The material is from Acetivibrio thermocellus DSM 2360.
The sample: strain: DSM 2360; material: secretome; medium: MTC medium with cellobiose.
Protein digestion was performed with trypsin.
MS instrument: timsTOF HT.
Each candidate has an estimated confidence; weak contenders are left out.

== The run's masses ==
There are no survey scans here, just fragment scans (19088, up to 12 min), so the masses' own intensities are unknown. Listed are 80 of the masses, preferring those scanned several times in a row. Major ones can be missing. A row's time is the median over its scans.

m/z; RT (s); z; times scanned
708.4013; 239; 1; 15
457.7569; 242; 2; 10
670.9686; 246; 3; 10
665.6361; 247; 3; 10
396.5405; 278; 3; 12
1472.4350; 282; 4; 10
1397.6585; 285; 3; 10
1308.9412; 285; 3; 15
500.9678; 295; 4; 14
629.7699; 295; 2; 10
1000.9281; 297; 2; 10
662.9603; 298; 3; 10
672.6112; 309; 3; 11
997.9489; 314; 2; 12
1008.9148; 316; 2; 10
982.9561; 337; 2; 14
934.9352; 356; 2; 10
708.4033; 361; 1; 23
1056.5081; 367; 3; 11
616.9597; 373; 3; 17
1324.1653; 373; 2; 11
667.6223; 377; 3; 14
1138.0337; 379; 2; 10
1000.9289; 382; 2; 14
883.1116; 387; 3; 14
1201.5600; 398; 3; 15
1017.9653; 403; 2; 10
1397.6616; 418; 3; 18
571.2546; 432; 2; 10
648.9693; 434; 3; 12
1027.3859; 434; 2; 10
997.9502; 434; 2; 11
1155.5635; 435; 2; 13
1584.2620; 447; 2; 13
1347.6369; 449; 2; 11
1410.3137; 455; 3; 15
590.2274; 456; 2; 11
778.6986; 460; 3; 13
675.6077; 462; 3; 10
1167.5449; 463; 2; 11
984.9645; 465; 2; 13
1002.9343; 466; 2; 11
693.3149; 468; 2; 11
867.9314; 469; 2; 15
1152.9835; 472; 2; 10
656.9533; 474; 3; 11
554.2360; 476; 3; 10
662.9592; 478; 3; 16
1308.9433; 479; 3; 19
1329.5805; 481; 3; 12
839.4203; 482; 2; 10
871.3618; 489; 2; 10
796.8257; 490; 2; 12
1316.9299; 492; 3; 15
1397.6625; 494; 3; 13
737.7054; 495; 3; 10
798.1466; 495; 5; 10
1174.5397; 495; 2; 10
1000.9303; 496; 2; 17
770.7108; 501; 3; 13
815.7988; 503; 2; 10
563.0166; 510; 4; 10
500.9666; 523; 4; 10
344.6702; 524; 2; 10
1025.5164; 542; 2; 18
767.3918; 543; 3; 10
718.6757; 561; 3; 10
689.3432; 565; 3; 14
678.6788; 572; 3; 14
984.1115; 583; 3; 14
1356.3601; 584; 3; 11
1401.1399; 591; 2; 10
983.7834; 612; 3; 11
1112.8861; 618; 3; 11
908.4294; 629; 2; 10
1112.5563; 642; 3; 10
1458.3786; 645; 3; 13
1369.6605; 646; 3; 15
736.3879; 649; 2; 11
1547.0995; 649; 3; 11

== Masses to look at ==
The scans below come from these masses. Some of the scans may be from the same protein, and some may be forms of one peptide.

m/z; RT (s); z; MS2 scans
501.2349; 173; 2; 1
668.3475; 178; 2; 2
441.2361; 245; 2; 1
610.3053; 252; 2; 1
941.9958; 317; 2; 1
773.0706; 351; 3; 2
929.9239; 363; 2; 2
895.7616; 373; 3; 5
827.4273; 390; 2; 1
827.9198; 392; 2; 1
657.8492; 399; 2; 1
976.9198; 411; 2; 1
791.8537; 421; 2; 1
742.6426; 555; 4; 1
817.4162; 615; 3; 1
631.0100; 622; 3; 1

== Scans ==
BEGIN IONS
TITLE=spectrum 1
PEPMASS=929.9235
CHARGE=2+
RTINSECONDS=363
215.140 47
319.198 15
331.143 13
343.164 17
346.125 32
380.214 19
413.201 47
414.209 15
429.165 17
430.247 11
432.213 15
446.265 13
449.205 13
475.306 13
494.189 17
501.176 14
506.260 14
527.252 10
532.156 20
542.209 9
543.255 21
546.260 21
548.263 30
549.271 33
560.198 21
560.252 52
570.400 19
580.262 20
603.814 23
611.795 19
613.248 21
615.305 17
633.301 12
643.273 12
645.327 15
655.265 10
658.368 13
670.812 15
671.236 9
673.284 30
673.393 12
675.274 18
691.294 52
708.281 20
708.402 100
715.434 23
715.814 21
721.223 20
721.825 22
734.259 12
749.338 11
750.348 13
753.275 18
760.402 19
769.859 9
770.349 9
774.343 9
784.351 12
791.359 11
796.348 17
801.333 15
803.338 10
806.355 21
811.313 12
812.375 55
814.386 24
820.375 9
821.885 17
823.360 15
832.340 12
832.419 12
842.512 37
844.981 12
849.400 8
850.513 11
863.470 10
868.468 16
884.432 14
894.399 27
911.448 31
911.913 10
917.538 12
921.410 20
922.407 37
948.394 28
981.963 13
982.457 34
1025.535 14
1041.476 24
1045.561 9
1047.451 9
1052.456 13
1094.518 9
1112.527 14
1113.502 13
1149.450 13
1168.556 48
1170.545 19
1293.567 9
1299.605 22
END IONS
Explained peaks: 319.198 (y3) | 548.263 (y5) | 812.375 (y7) | 911.448 (y8) | 1168.556 (y11) | 1299.605 (y12) | 215.140 (b2) | 560.252 (b5) | 691.294 (b6) | 948.394 (b9) | 1047.451 (b10) | 1094.518 (y10-NH3) | 770.349 (y14-H2O 2+) | 413.201 (b4-H2O) | 673.284 (b6-H2O) | 801.333 (b8-H2O) | 1293.567 (b12-H2O) | 921.410 (parent-NH3 2+) | 346.125 (internal SEE) | 494.189 (internal TYND)
Likeliest peptide: TISEEMGAEVTYNDATK (highly likely)
Protein: Copper amine oxidase-like domain-containing protein (Cthe_1912, A3DGQ2)

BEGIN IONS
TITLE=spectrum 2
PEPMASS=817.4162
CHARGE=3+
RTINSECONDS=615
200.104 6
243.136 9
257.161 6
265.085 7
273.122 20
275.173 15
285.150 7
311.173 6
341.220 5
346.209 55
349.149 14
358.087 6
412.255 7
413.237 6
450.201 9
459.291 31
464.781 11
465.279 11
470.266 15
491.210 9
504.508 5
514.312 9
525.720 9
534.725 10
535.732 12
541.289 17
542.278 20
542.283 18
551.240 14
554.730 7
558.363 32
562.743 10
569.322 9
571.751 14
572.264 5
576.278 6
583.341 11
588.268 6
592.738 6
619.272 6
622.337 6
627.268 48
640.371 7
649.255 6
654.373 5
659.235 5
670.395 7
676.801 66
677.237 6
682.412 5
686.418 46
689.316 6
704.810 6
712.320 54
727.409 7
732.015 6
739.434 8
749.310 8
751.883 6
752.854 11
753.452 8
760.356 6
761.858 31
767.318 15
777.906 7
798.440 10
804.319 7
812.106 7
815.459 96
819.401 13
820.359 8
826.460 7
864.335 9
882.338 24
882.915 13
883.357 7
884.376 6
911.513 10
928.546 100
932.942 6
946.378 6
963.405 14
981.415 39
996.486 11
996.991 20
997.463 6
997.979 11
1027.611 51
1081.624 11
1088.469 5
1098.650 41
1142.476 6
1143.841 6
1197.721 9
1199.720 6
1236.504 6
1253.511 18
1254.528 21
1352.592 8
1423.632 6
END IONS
Explained peaks: 275.173 (y2) | 346.209 (y3) | 459.291 (y4) | 558.363 (y5) | 686.418 (y6) | 815.459 (y7) | 928.546 (y8) | 464.781 (y8 2+) | 1027.611 (y9) | 514.312 (y9 2+) | 1098.650 (y10) | 1197.721 (y11) | 450.201 (b4) | 551.240 (b5) | 767.318 (b7) | 882.338 (b8) | 981.415 (b9) | 1253.511 (b12) | 1352.592 (b13) | 1423.632 (b14) | 257.161 (y2-H2O) | 798.440 (y7-NH3) | 911.513 (y8-NH3) | 1081.624 (y10-NH3) | 649.255 (b6-NH3) | 749.310 (b7-H2O) | 864.335 (b8-H2O) | 963.405 (b9-H2O) | 1236.504 (b12-NH3) | 200.104 (internal AQ) | 243.136 (internal LE) | 341.220 (internal QVI) | 412.255 (internal QVIA) | 413.237 (internal AVLE) | 465.279 (y8 2+ M+1)
Likeliest peptide: YTGQTDTDVSGQVAVLEQVIAQK (almost certain)
Protein: Periplasmic binding protein/LacI transcriptional regulator (Cthe_0393, A3DCF2)

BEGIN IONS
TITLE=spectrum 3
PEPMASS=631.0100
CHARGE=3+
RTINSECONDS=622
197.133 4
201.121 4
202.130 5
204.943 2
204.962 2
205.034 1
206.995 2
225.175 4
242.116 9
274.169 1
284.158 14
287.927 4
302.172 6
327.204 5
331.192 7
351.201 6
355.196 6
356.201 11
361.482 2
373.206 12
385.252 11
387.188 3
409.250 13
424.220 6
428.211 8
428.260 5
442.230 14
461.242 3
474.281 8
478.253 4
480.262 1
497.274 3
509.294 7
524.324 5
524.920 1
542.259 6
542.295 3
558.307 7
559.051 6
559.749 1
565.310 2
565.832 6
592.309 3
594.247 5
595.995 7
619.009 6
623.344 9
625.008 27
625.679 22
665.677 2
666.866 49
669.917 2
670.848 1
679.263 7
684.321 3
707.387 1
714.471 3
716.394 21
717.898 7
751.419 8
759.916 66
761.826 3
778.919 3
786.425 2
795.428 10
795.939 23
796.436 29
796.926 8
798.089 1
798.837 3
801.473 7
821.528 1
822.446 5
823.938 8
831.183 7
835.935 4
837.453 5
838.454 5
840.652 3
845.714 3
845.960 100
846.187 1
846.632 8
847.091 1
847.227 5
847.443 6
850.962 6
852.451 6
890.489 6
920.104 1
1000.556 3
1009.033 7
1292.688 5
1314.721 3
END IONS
Explained peaks: 385.252 (y3) | 409.250 (y6 2+) | 509.294 (y8 2+) | 565.832 (y9 2+) | 623.344 (y10 2+) | 666.866 (y11 2+) | 716.394 (y12 2+) | 759.916 (y13 2+) | 795.428 (y14 2+) | 845.960 (y15 2+) | 201.121 (b2) | 302.172 (b3) | 373.206 (b4) | 524.324 (y4-NH3) | 1000.556 (y8-NH3) | 1314.721 (y11-H2O) | 707.387 (y12-H2O 2+) | 751.419 (y13-NH3 2+) | 786.425 (y14-H2O 2+) | 837.453 (y15-NH3 2+) | 284.158 (b3-H2O) | 355.196 (b4-H2O) | 442.230 (b5-H2O) | 274.169 (a3) | 625.008 (parent-H2O 3+)
Likeliest peptide: SLTASVSDIAEYLRPIR (almost certain)
Protein: Lipoprotein (Cthe_1555, A3DFQ2)

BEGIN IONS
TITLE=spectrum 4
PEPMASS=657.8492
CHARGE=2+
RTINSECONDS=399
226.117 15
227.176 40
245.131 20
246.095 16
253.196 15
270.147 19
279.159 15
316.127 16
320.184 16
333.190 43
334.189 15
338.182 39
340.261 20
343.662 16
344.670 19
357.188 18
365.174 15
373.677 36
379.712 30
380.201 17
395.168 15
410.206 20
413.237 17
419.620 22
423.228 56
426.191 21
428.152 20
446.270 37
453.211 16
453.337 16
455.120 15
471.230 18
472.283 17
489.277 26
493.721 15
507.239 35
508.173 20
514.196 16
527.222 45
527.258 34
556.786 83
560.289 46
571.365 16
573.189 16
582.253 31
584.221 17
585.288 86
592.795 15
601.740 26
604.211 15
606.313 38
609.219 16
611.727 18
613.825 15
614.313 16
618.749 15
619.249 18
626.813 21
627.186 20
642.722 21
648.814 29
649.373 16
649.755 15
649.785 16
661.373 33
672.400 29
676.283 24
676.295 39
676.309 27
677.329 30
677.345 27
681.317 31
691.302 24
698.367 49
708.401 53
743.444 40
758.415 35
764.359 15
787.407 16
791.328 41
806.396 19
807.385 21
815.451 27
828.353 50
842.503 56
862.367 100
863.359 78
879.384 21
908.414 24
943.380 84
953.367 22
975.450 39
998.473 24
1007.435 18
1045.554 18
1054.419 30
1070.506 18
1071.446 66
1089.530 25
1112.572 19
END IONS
Explained peaks: 333.190 (y3) | 676.295 (y6) | 791.328 (y7) | 862.367 (y8) | 975.450 (y9) | 227.176 (b2) | 340.261 (b3) | 453.337 (b4) | 1070.506 (y10-H2O) | 592.795 (y11-NH3 2+)
Likeliest peptide: IILLADNNN[Deamidated]GTR (more likely than not)
Protein: Uncharacterized protein (Cthe_2806, A3DJ76), if the peptide is right

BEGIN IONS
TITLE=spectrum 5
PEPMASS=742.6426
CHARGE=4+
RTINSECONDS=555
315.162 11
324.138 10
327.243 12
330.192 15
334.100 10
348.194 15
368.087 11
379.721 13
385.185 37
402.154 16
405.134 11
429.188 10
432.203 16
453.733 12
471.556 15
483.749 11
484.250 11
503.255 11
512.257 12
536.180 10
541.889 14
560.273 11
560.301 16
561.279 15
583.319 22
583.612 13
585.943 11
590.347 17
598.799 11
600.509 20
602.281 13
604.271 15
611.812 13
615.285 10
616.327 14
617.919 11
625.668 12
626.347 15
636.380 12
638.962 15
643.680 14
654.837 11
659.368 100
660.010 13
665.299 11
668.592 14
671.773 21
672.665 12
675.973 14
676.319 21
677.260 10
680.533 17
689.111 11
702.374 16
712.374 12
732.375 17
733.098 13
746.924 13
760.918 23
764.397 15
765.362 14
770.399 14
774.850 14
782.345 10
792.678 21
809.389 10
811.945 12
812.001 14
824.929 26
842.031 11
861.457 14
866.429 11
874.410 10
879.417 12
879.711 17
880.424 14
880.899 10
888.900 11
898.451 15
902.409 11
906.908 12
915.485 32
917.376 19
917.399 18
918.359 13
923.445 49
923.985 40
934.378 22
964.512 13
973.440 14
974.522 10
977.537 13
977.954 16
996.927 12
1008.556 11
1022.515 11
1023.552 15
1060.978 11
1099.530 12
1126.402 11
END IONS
Explained peaks: none made
Likeliest peptide: no peptide assigned

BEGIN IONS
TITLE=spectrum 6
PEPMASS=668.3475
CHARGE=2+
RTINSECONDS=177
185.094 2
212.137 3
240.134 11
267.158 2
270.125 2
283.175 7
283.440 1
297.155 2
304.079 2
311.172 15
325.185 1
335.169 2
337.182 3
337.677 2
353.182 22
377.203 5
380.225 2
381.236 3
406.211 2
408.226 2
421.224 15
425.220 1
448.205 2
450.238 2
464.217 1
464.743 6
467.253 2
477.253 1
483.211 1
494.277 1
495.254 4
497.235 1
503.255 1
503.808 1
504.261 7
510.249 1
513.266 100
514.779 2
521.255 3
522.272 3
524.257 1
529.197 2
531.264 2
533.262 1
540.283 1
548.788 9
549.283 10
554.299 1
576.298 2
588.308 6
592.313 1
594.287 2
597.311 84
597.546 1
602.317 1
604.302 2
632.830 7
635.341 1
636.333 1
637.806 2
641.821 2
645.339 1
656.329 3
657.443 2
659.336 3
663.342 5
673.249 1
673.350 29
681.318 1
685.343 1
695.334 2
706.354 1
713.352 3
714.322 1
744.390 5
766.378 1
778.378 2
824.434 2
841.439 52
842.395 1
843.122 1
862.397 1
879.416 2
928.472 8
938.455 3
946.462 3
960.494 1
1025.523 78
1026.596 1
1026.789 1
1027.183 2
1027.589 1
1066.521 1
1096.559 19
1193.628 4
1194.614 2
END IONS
Explained peaks: 377.203 (y3) | 576.298 (y5) | 673.350 (y6) | 744.390 (y7) | 841.439 (y8) | 421.224 (y8 2+) | 928.472 (y9) | 464.743 (y9 2+) | 1025.523 (y10) | 513.266 (y10 2+) | 1096.559 (y11) | 548.788 (y11 2+) | 597.311 (y12 2+) | 632.830 (y13 2+) | 240.134 (b3) | 311.172 (b4) | 408.226 (b5) | 495.254 (b6) | 592.313 (b7) | 663.342 (b8) | 656.329 (y6-NH3) | 504.261 (y10-H2O 2+) | 588.308 (y12-H2O 2+) | 645.339 (b8-H2O) | 212.137 (a3) | 283.175 (a4) | 380.225 (a5) | 659.336 (parent-H2O 2+) | 297.155 (internal PAQ) | 353.182 (internal PAPS) | 594.287 (internal PAPAQE)
Likeliest peptide: AAPAPSPAPAQETK (almost certain)
Protein: Biotin/lipoyl attachment domain-containing protein (Cthe_0700, A3DDA6)

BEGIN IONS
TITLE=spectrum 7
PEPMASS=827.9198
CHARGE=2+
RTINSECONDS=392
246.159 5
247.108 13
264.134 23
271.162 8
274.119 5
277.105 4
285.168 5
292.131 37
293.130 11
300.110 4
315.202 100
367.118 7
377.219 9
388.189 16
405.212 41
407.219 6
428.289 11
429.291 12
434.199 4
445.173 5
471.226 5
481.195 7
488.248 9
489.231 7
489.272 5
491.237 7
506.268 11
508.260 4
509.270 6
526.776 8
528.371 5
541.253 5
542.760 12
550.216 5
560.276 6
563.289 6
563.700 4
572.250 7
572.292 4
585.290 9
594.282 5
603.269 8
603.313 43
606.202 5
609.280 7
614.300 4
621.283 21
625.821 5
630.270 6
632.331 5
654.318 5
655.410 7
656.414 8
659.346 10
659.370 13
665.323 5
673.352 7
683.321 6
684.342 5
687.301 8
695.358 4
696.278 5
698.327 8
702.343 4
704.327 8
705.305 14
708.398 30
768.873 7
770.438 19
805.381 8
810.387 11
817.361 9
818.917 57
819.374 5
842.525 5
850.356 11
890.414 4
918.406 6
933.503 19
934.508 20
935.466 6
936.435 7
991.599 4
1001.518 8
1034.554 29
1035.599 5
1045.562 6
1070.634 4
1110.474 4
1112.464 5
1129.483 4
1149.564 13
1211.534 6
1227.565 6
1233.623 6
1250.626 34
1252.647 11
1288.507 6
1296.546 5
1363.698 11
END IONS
Explained peaks: 315.202 (y3) | 428.289 (y4) | 655.410 (y7) | 770.438 (y8) | 933.503 (y9) | 1034.554 (y10) | 1149.564 (y11) | 1250.626 (y12) | 625.821 (y12 2+) | 1363.698 (y13) | 292.131 (b2) | 405.212 (b3) | 506.268 (b4) | 621.283 (b5) | 1227.565 (b11) | 509.270 (y10-NH3 2+) | 1233.623 (y12-NH3) | 673.352 (y13-H2O 2+) | 274.119 (b2-H2O) | 388.189 (b3-NH3) | 488.248 (b4-H2O) | 489.231 (b4-NH3) | 603.269 (b5-H2O) | 704.327 (b6-H2O) | 705.305 (b6-NH3) | 1110.474 (b10-H2O) | 264.134 (a2) | 377.219 (a3) | 818.917 (parent-H2O 2+) | 481.195 (internal TDTY) | 934.508 (y9 M+1)
Likeliest peptide: QYITDTYN[Deamidated]GAVIPAK (almost certain)
Protein: Lipoprotein (Cthe_1555, A3DFQ2)

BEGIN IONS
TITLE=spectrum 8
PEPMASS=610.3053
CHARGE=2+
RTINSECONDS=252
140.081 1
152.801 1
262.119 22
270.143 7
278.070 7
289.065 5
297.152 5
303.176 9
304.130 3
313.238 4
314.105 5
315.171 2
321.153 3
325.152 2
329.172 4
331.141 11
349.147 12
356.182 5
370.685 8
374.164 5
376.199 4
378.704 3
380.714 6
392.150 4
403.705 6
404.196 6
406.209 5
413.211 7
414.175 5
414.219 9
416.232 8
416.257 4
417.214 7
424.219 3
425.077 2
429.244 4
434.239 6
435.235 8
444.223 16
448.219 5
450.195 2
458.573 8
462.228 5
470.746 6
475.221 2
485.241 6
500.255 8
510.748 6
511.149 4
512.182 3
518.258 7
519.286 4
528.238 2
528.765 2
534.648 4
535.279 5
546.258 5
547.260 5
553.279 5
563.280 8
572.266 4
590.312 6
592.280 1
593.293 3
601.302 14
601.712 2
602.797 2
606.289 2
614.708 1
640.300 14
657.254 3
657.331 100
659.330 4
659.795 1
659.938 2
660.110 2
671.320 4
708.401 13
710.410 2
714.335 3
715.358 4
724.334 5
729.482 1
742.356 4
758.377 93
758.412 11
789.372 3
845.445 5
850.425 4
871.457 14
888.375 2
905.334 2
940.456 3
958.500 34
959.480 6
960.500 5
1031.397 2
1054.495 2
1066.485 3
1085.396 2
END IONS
Explained peaks: 462.228 (y3) | 563.280 (y4) | 546.258 (y9 2+) | 315.171 (b3) | 657.331 (b6) | 329.172 (b6 2+) | 758.377 (b7) | 444.223 (y3-H2O) | 297.152 (b3-H2O) | 640.300 (b6-NH3) | 370.685 (b7-H2O 2+) | 528.238 (b9-H2O 2+) | 601.302 (parent-H2O 2+)
Likeliest peptide: KEGREGTWEK (about even)
Protein: PKD domain containing protein (Cthe_1235, A3DET8), if the peptide is right

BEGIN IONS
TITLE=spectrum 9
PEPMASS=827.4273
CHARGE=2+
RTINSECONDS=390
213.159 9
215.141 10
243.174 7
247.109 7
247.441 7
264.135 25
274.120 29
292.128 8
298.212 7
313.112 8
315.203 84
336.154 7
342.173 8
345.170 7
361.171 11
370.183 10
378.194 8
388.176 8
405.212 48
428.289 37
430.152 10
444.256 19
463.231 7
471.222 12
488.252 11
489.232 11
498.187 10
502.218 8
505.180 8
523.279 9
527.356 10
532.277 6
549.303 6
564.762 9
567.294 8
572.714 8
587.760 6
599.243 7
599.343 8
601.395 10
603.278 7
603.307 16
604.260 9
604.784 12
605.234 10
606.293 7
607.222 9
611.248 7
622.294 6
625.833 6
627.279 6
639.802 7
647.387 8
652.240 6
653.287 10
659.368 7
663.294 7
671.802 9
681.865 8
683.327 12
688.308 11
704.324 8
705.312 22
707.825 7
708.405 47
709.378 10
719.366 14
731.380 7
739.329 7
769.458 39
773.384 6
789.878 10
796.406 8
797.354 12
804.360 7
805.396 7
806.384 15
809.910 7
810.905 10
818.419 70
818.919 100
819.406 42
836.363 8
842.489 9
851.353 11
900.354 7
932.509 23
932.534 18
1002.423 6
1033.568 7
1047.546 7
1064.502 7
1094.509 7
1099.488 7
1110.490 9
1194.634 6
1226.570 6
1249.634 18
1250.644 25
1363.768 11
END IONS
Compared with scan 7, the neutral mass is about 0.99 Da lighter. Shared peaks include that scan's b2, b3, y3 and y4. Moved by the same mass: that scan's b11 to 1226.570, y8 to 769.458, y9 to 932.509, y10 to 1033.568, y12 to 1249.634.
Explained peaks: 315.203 (y3) | 428.289 (y4) | 527.356 (y5) | 769.458 (y8) | 932.509 (y9) | 1033.568 (y10) | 1249.634 (y12) | 681.865 (y13 2+) | 292.128 (b2) | 405.212 (b3) | 1226.570 (b11) | 274.120 (b2-H2O) | 488.252 (b4-H2O) | 489.232 (b4-NH3) | 603.278 (b5-H2O) | 604.260 (b5-NH3) | 704.324 (b6-H2O) | 705.312 (b6-NH3) | 264.135 (a2) | 818.419 (parent-H2O 2+) | 818.919 (parent-NH3 2+) | 213.159 (internal VI) | 1250.644 (y12 M+1)
Likeliest peptide: QYITDTYNGAVIPAK (almost certain)
Protein: Lipoprotein (Cthe_1555, A3DFQ2)

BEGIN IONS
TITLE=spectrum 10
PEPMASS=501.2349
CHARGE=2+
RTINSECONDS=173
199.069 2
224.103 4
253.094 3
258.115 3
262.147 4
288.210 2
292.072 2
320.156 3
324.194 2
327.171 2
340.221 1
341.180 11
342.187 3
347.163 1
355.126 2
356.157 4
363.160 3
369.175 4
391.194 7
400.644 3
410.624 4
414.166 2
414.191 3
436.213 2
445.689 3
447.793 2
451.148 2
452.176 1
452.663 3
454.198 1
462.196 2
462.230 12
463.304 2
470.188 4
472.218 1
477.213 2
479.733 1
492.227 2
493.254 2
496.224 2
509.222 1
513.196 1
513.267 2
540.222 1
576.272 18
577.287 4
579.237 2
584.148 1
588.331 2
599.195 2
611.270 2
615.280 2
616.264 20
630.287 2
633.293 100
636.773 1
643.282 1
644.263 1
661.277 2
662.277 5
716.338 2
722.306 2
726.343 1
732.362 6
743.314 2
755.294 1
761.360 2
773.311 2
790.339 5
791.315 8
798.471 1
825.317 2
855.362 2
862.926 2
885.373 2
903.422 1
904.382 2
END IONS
Explained peaks: 576.272 (y4) | 633.293 (y5) | 716.338 (y6) | 369.175 (b4) | 855.362 (b8) | 615.280 (y5-H2O) | 616.264 (y5-NH3) | 885.373 (y8-NH3) | 341.180 (a4) | 492.227 (parent-H2O 2+)
Likeliest peptide: VEGT[Dehydrated]GDWQK (about even); alternatively VE[Dehydrated]GTGDWQK (less likely)
Protein: Carbohydrate binding family 6 (Cthe_1271, A3DEX4), if the peptide is right

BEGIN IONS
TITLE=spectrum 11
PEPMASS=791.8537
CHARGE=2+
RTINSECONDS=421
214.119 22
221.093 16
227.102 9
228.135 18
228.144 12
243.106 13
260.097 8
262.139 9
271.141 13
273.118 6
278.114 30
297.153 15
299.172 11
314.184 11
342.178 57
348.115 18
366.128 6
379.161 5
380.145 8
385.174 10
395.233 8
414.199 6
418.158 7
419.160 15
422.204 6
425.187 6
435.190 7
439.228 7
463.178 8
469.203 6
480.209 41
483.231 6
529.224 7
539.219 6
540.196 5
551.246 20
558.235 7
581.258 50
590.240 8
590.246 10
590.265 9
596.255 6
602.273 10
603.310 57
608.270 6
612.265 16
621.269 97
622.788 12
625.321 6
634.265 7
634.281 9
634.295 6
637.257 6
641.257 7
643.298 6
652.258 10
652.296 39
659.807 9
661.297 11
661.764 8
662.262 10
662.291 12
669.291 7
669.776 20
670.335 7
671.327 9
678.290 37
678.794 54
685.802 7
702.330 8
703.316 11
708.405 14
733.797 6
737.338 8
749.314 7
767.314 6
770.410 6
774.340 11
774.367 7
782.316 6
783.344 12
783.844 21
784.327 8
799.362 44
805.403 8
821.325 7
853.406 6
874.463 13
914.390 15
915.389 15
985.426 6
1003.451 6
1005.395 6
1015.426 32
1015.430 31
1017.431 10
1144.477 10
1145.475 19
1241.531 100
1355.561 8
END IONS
Explained peaks: 262.139 (y2) | 480.209 (y3) | 581.258 (y4) | 652.296 (y5) | 799.362 (y6) | 914.390 (y7) | 1015.430 (y8) | 1144.477 (y9) | 1241.531 (y10) | 621.269 (y10 2+) | 1355.561 (y11) | 678.290 (y11 2+) | 228.135 (b3) | 342.178 (b4) | 439.228 (b5) | 463.178 (y3-NH3) | 634.281 (y5-H2O) | 612.265 (y10-H2O 2+) | 669.291 (y11-H2O 2+) | 669.776 (y11-NH3 2+) | 422.204 (b5-NH3) | 551.246 (b6-NH3) | 767.314 (b8-NH3) | 985.426 (b10-NH3) | 314.184 (a4) | 783.344 (parent-NH3 2+) | 214.119 (internal VN) | 227.102 (internal PE) | 271.141 (internal GVN) | 435.190 (internal TDFA) | 590.246 (internal PETDF) | 678.794 (y11 2+ M+1) | 783.844 (parent-NH3 2+ M+1) | 915.389 (y7 M+1)
Likeliest peptide: AGVNPETDFATW[Dioxidation]DK (highly likely)
Protein: Extracellular solute-binding protein family 1 (Cthe_1020, A3DE73)

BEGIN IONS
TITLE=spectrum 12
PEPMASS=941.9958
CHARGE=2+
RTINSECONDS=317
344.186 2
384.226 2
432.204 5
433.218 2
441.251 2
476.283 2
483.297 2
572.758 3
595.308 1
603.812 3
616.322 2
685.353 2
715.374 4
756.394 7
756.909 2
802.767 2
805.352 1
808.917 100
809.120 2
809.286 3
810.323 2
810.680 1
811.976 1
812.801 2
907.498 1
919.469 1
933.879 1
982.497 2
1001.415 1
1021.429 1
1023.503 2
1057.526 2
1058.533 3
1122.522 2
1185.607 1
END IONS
Explained peaks: none made
Likeliest peptide: unassigned

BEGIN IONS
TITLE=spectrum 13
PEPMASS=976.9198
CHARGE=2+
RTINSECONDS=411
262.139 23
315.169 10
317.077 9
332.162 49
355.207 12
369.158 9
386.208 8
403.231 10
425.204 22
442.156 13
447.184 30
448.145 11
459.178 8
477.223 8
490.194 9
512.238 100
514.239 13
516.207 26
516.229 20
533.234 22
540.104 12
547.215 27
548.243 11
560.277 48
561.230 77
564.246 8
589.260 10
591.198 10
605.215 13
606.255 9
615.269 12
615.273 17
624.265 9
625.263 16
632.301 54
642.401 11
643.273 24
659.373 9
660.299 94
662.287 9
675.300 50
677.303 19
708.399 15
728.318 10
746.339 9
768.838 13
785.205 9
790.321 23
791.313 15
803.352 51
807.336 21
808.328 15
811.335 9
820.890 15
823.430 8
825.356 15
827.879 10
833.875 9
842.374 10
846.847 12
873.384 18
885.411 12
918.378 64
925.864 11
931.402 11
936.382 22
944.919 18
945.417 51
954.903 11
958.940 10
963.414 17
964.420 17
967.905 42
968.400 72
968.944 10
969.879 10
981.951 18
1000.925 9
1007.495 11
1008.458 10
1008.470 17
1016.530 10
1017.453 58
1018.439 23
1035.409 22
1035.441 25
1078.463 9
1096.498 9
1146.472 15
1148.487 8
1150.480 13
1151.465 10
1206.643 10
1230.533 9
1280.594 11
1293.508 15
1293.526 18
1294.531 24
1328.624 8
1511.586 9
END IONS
Explained peaks: 262.139 (y2) | 425.204 (y3) | 512.238 (y4) | 675.300 (y5) | 746.339 (y6) | 803.352 (y7) | 918.378 (y8) | 1017.453 (y9) | 1293.526 (y11) | 811.335 (y14 2+) | 332.162 (b2) | 447.184 (b3) | 561.230 (b4) | 660.299 (b5) | 807.336 (b6) | 936.382 (b7) | 1035.441 (b8) | 1150.480 (b9) | 728.318 (y6-H2O) | 643.273 (b5-NH3) | 790.321 (b6-NH3) | 1511.586 (b13-NH3) | 533.234 (a4) | 632.301 (a5) | 944.919 (parent-CH4SO 2+) | 967.905 (parent-H2O 2+) | 968.400 (parent-NH3 2+) | 448.145 (internal W[Dioxidation]DN) | 490.194 (internal NVM[Oxidation]E) | 547.215 (internal W[Dioxidation]DNV) | 1294.531 (y11 M+1)
Likeliest peptide: IW[Dioxidation]DNVM[Oxidation]EVDGAYSYDK (highly likely)
Protein: Extracellular solute-binding protein family 1 (Cthe_1020, A3DE73)

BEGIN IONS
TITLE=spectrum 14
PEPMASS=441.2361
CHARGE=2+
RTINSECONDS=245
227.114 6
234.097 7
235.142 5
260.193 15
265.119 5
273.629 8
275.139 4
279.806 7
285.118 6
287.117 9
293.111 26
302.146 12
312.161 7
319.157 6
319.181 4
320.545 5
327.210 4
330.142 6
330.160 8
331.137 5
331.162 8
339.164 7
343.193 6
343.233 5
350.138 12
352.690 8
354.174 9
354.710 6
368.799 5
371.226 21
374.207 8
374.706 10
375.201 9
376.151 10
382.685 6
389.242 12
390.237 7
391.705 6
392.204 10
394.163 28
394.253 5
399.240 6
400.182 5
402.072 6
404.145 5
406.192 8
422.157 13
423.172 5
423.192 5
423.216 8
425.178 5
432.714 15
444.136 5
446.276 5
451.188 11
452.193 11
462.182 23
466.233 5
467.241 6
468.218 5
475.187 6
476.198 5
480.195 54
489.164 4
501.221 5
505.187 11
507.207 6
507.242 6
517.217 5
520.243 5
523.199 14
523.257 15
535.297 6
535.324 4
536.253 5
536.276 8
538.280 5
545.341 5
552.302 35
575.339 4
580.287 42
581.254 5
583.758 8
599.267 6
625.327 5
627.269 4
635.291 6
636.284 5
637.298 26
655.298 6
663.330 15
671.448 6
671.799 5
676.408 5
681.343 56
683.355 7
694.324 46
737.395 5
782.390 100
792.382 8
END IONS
Explained peaks: 260.193 (y2) | 389.242 (y3) | 552.302 (y4) | 681.343 (y5) | 782.390 (y6) | 391.705 (y6 2+) | 330.160 (b3) | 371.226 (y3-H2O) | 663.330 (y5-H2O) | 312.161 (b3-H2O) | 432.714 (parent-NH3 2+) | 404.145 (internal EYE-H2O) | 422.157 (internal EYE) | 523.199 (internal TEYE)
Likeliest peptide: VTEYELK (almost certain)
Protein: Copper amine oxidase-like domain-containing protein (Cthe_1912, A3DGQ2)

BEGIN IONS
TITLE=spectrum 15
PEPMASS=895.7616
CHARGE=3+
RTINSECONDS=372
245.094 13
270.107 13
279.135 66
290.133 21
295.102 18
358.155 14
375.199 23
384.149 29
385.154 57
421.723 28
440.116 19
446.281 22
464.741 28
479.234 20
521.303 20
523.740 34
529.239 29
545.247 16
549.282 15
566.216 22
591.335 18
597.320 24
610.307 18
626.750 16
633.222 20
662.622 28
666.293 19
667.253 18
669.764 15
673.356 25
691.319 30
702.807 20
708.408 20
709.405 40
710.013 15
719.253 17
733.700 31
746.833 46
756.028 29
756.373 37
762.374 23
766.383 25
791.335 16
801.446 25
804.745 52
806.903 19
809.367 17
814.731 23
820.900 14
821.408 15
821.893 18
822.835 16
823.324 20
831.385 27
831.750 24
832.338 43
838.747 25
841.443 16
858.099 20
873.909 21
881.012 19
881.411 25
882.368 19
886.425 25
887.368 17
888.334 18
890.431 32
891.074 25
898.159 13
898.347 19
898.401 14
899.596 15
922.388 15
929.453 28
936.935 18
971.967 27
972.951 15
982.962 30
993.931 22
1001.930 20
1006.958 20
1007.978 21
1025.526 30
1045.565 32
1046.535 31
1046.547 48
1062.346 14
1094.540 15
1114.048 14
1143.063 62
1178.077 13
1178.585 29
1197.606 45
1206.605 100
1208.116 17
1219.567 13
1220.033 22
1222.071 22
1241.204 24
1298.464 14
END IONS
Explained peaks: 673.356 (y6) | 841.443 (y8) | 464.741 (y9 2+) | 1025.526 (y10) | 597.320 (y12 2+) | 440.116 (b5)
Likeliest peptide: DGASAPQVTLSTPSAAPAPSPAPAQETK and a calcium ion in place of two protons (+37.947 Da), position not fixed by the fragments (about even)
Protein: Biotin/lipoyl attachment domain-containing protein (Cthe_0700, A3DDA6), if the peptide is right

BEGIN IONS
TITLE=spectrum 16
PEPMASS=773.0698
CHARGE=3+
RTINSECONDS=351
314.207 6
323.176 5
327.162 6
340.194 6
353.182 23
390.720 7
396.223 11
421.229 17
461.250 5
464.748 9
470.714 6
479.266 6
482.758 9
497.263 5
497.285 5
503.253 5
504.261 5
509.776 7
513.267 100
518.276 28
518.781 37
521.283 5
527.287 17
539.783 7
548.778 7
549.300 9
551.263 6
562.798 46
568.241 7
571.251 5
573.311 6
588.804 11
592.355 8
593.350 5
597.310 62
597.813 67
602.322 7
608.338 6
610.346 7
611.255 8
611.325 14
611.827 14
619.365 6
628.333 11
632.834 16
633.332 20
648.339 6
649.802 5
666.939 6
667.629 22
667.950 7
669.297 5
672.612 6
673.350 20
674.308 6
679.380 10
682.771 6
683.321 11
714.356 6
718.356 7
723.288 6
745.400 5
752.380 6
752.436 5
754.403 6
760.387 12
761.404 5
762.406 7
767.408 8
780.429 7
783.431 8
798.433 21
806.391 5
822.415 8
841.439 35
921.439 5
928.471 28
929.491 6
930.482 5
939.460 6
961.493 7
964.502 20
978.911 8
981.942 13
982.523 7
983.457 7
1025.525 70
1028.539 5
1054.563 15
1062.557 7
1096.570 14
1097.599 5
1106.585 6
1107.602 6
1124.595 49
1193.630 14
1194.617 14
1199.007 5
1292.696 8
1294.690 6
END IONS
Compared with scan 6, this peptide measures about 981.51 Da heavier. Shared peaks include scan 6's y9, y9 2+, y10, y10 2+, y11, y11 2+, y12 2+ and y13 2+. Shifted by that mass: that scan's b4 to 1292.696 (b14 here).
Explained peaks: 673.350 (y6) | 841.439 (y8) | 421.229 (y8 2+) | 928.471 (y9) | 464.748 (y9 2+) | 1025.525 (y10) | 513.267 (y10 2+) | 1096.570 (y11) | 548.778 (y11 2+) | 1193.630 (y12) | 597.310 (y12 2+) | 632.834 (y13 2+) | 760.387 (y16 2+) | 961.493 (y20 2+) | 396.223 (b4) | 497.263 (b5) | 610.346 (b6) | 798.433 (b8) | 982.523 (b10) | 1124.595 (b12) | 1292.696 (b14) | 504.261 (y10-H2O 2+) | 539.783 (y11-H2O 2+) | 588.804 (y12-NH3 2+) | 479.266 (b5-H2O) | 592.355 (b6-H2O) | 679.380 (b7-H2O) | 780.429 (b8-H2O) | 964.502 (b10-H2O) | 1106.585 (b12-H2O) | 767.408 (parent-NH3 3+) | 314.207 (internal VTL) | 353.182 (internal PAPS) | 597.813 (y12 2+ M+1) | 633.332 (y13 2+ M+1)
Likeliest peptide: APQVTLSTPSAAPAPSPAPAQETK (almost certain)
Protein: Biotin/lipoyl attachment domain-containing protein (Cthe_0700, A3DDA6)

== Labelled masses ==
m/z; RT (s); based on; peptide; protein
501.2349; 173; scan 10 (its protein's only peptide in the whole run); VEGT[Dehydrated]GDWQK (uncertain); Carbohydrate binding family 6 (A3DEX4), if the peptide is right (rests on one peptide)
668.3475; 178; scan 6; AAPAPSPAPAQETK; Biotin/lipoyl attachment domain-containing protein (A3DDA6)
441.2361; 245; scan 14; VTEYELK; Copper amine oxidase-like domain-containing protein (A3DGQ2)
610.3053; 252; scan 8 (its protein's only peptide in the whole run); KEGREGTWEK (only a guess); PKD domain containing protein (A3DET8), if the peptide is right (rests on one peptide)
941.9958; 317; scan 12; no label; -
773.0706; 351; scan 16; APQVTLSTPSAAPAPSPAPAQETK; Biotin/lipoyl attachment domain-containing protein (A3DDA6)
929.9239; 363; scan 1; TISEEMGAEVTYNDATK; Copper amine oxidase-like domain-containing protein (A3DGQ2)
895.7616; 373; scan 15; DGASAPQVTLSTPSAAPAPSPAPAQETK plus a calcium ion in place of two protons (+37.947 Da), site not determined (only a guess); Biotin/lipoyl attachment domain-containing protein (A3DDA6), if the peptide is right
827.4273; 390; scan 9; QYITDTYNGAVIPAK; Lipoprotein (A3DFQ2)
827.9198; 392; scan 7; QYITDTYN[Deamidated]GAVIPAK; Lipoprotein (A3DFQ2)
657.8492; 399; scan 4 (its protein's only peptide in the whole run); IILLADNNN[Deamidated]GTR (uncertain); Uncharacterized protein (A3DJ76), if the peptide is right (rests on one peptide)
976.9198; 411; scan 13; IW[Dioxidation]DNVM[Oxidation]EVDGAYSYDK; Extracellular solute-binding protein family 1 (A3DE73)
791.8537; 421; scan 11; AGVNPETDFATW[Dioxidation]DK; Extracellular solute-binding protein family 1 (A3DE73)
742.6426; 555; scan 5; no label; -
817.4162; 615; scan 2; YTGQTDTDVSGQVAVLEQVIAQK; Periplasmic binding protein/LacI transcriptional regulator (A3DCF2)
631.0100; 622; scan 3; SLTASVSDIAEYLRPIR; Lipoprotein (A3DFQ2)

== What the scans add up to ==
- Scans 1 and 14: 2 peptides of Copper amine oxidase-like domain-containing protein (Cthe_1912, A3DGQ2). These scans cover residues 218-224 and 451-467 of its 535 residues.
- Scans 3, 7 and 9: 2 peptides of Lipoprotein (Cthe_1555, A3DFQ2). These scans cover residues 186-202 and 277-291 of its 294 residues.
- Scans 6 and 16: 2 peptides of Biotin/lipoyl attachment domain-containing protein (Cthe_0700, A3DDA6). These scans cover residues 26-49 of its 132 residues. Scan 15 may belong here too.
- Scans 11 and 13: 2 peptides of Extracellular solute-binding protein family 1 (Cthe_1020, A3DE73). These scans cover residues 177-190 and 423-438 of its 459 residues.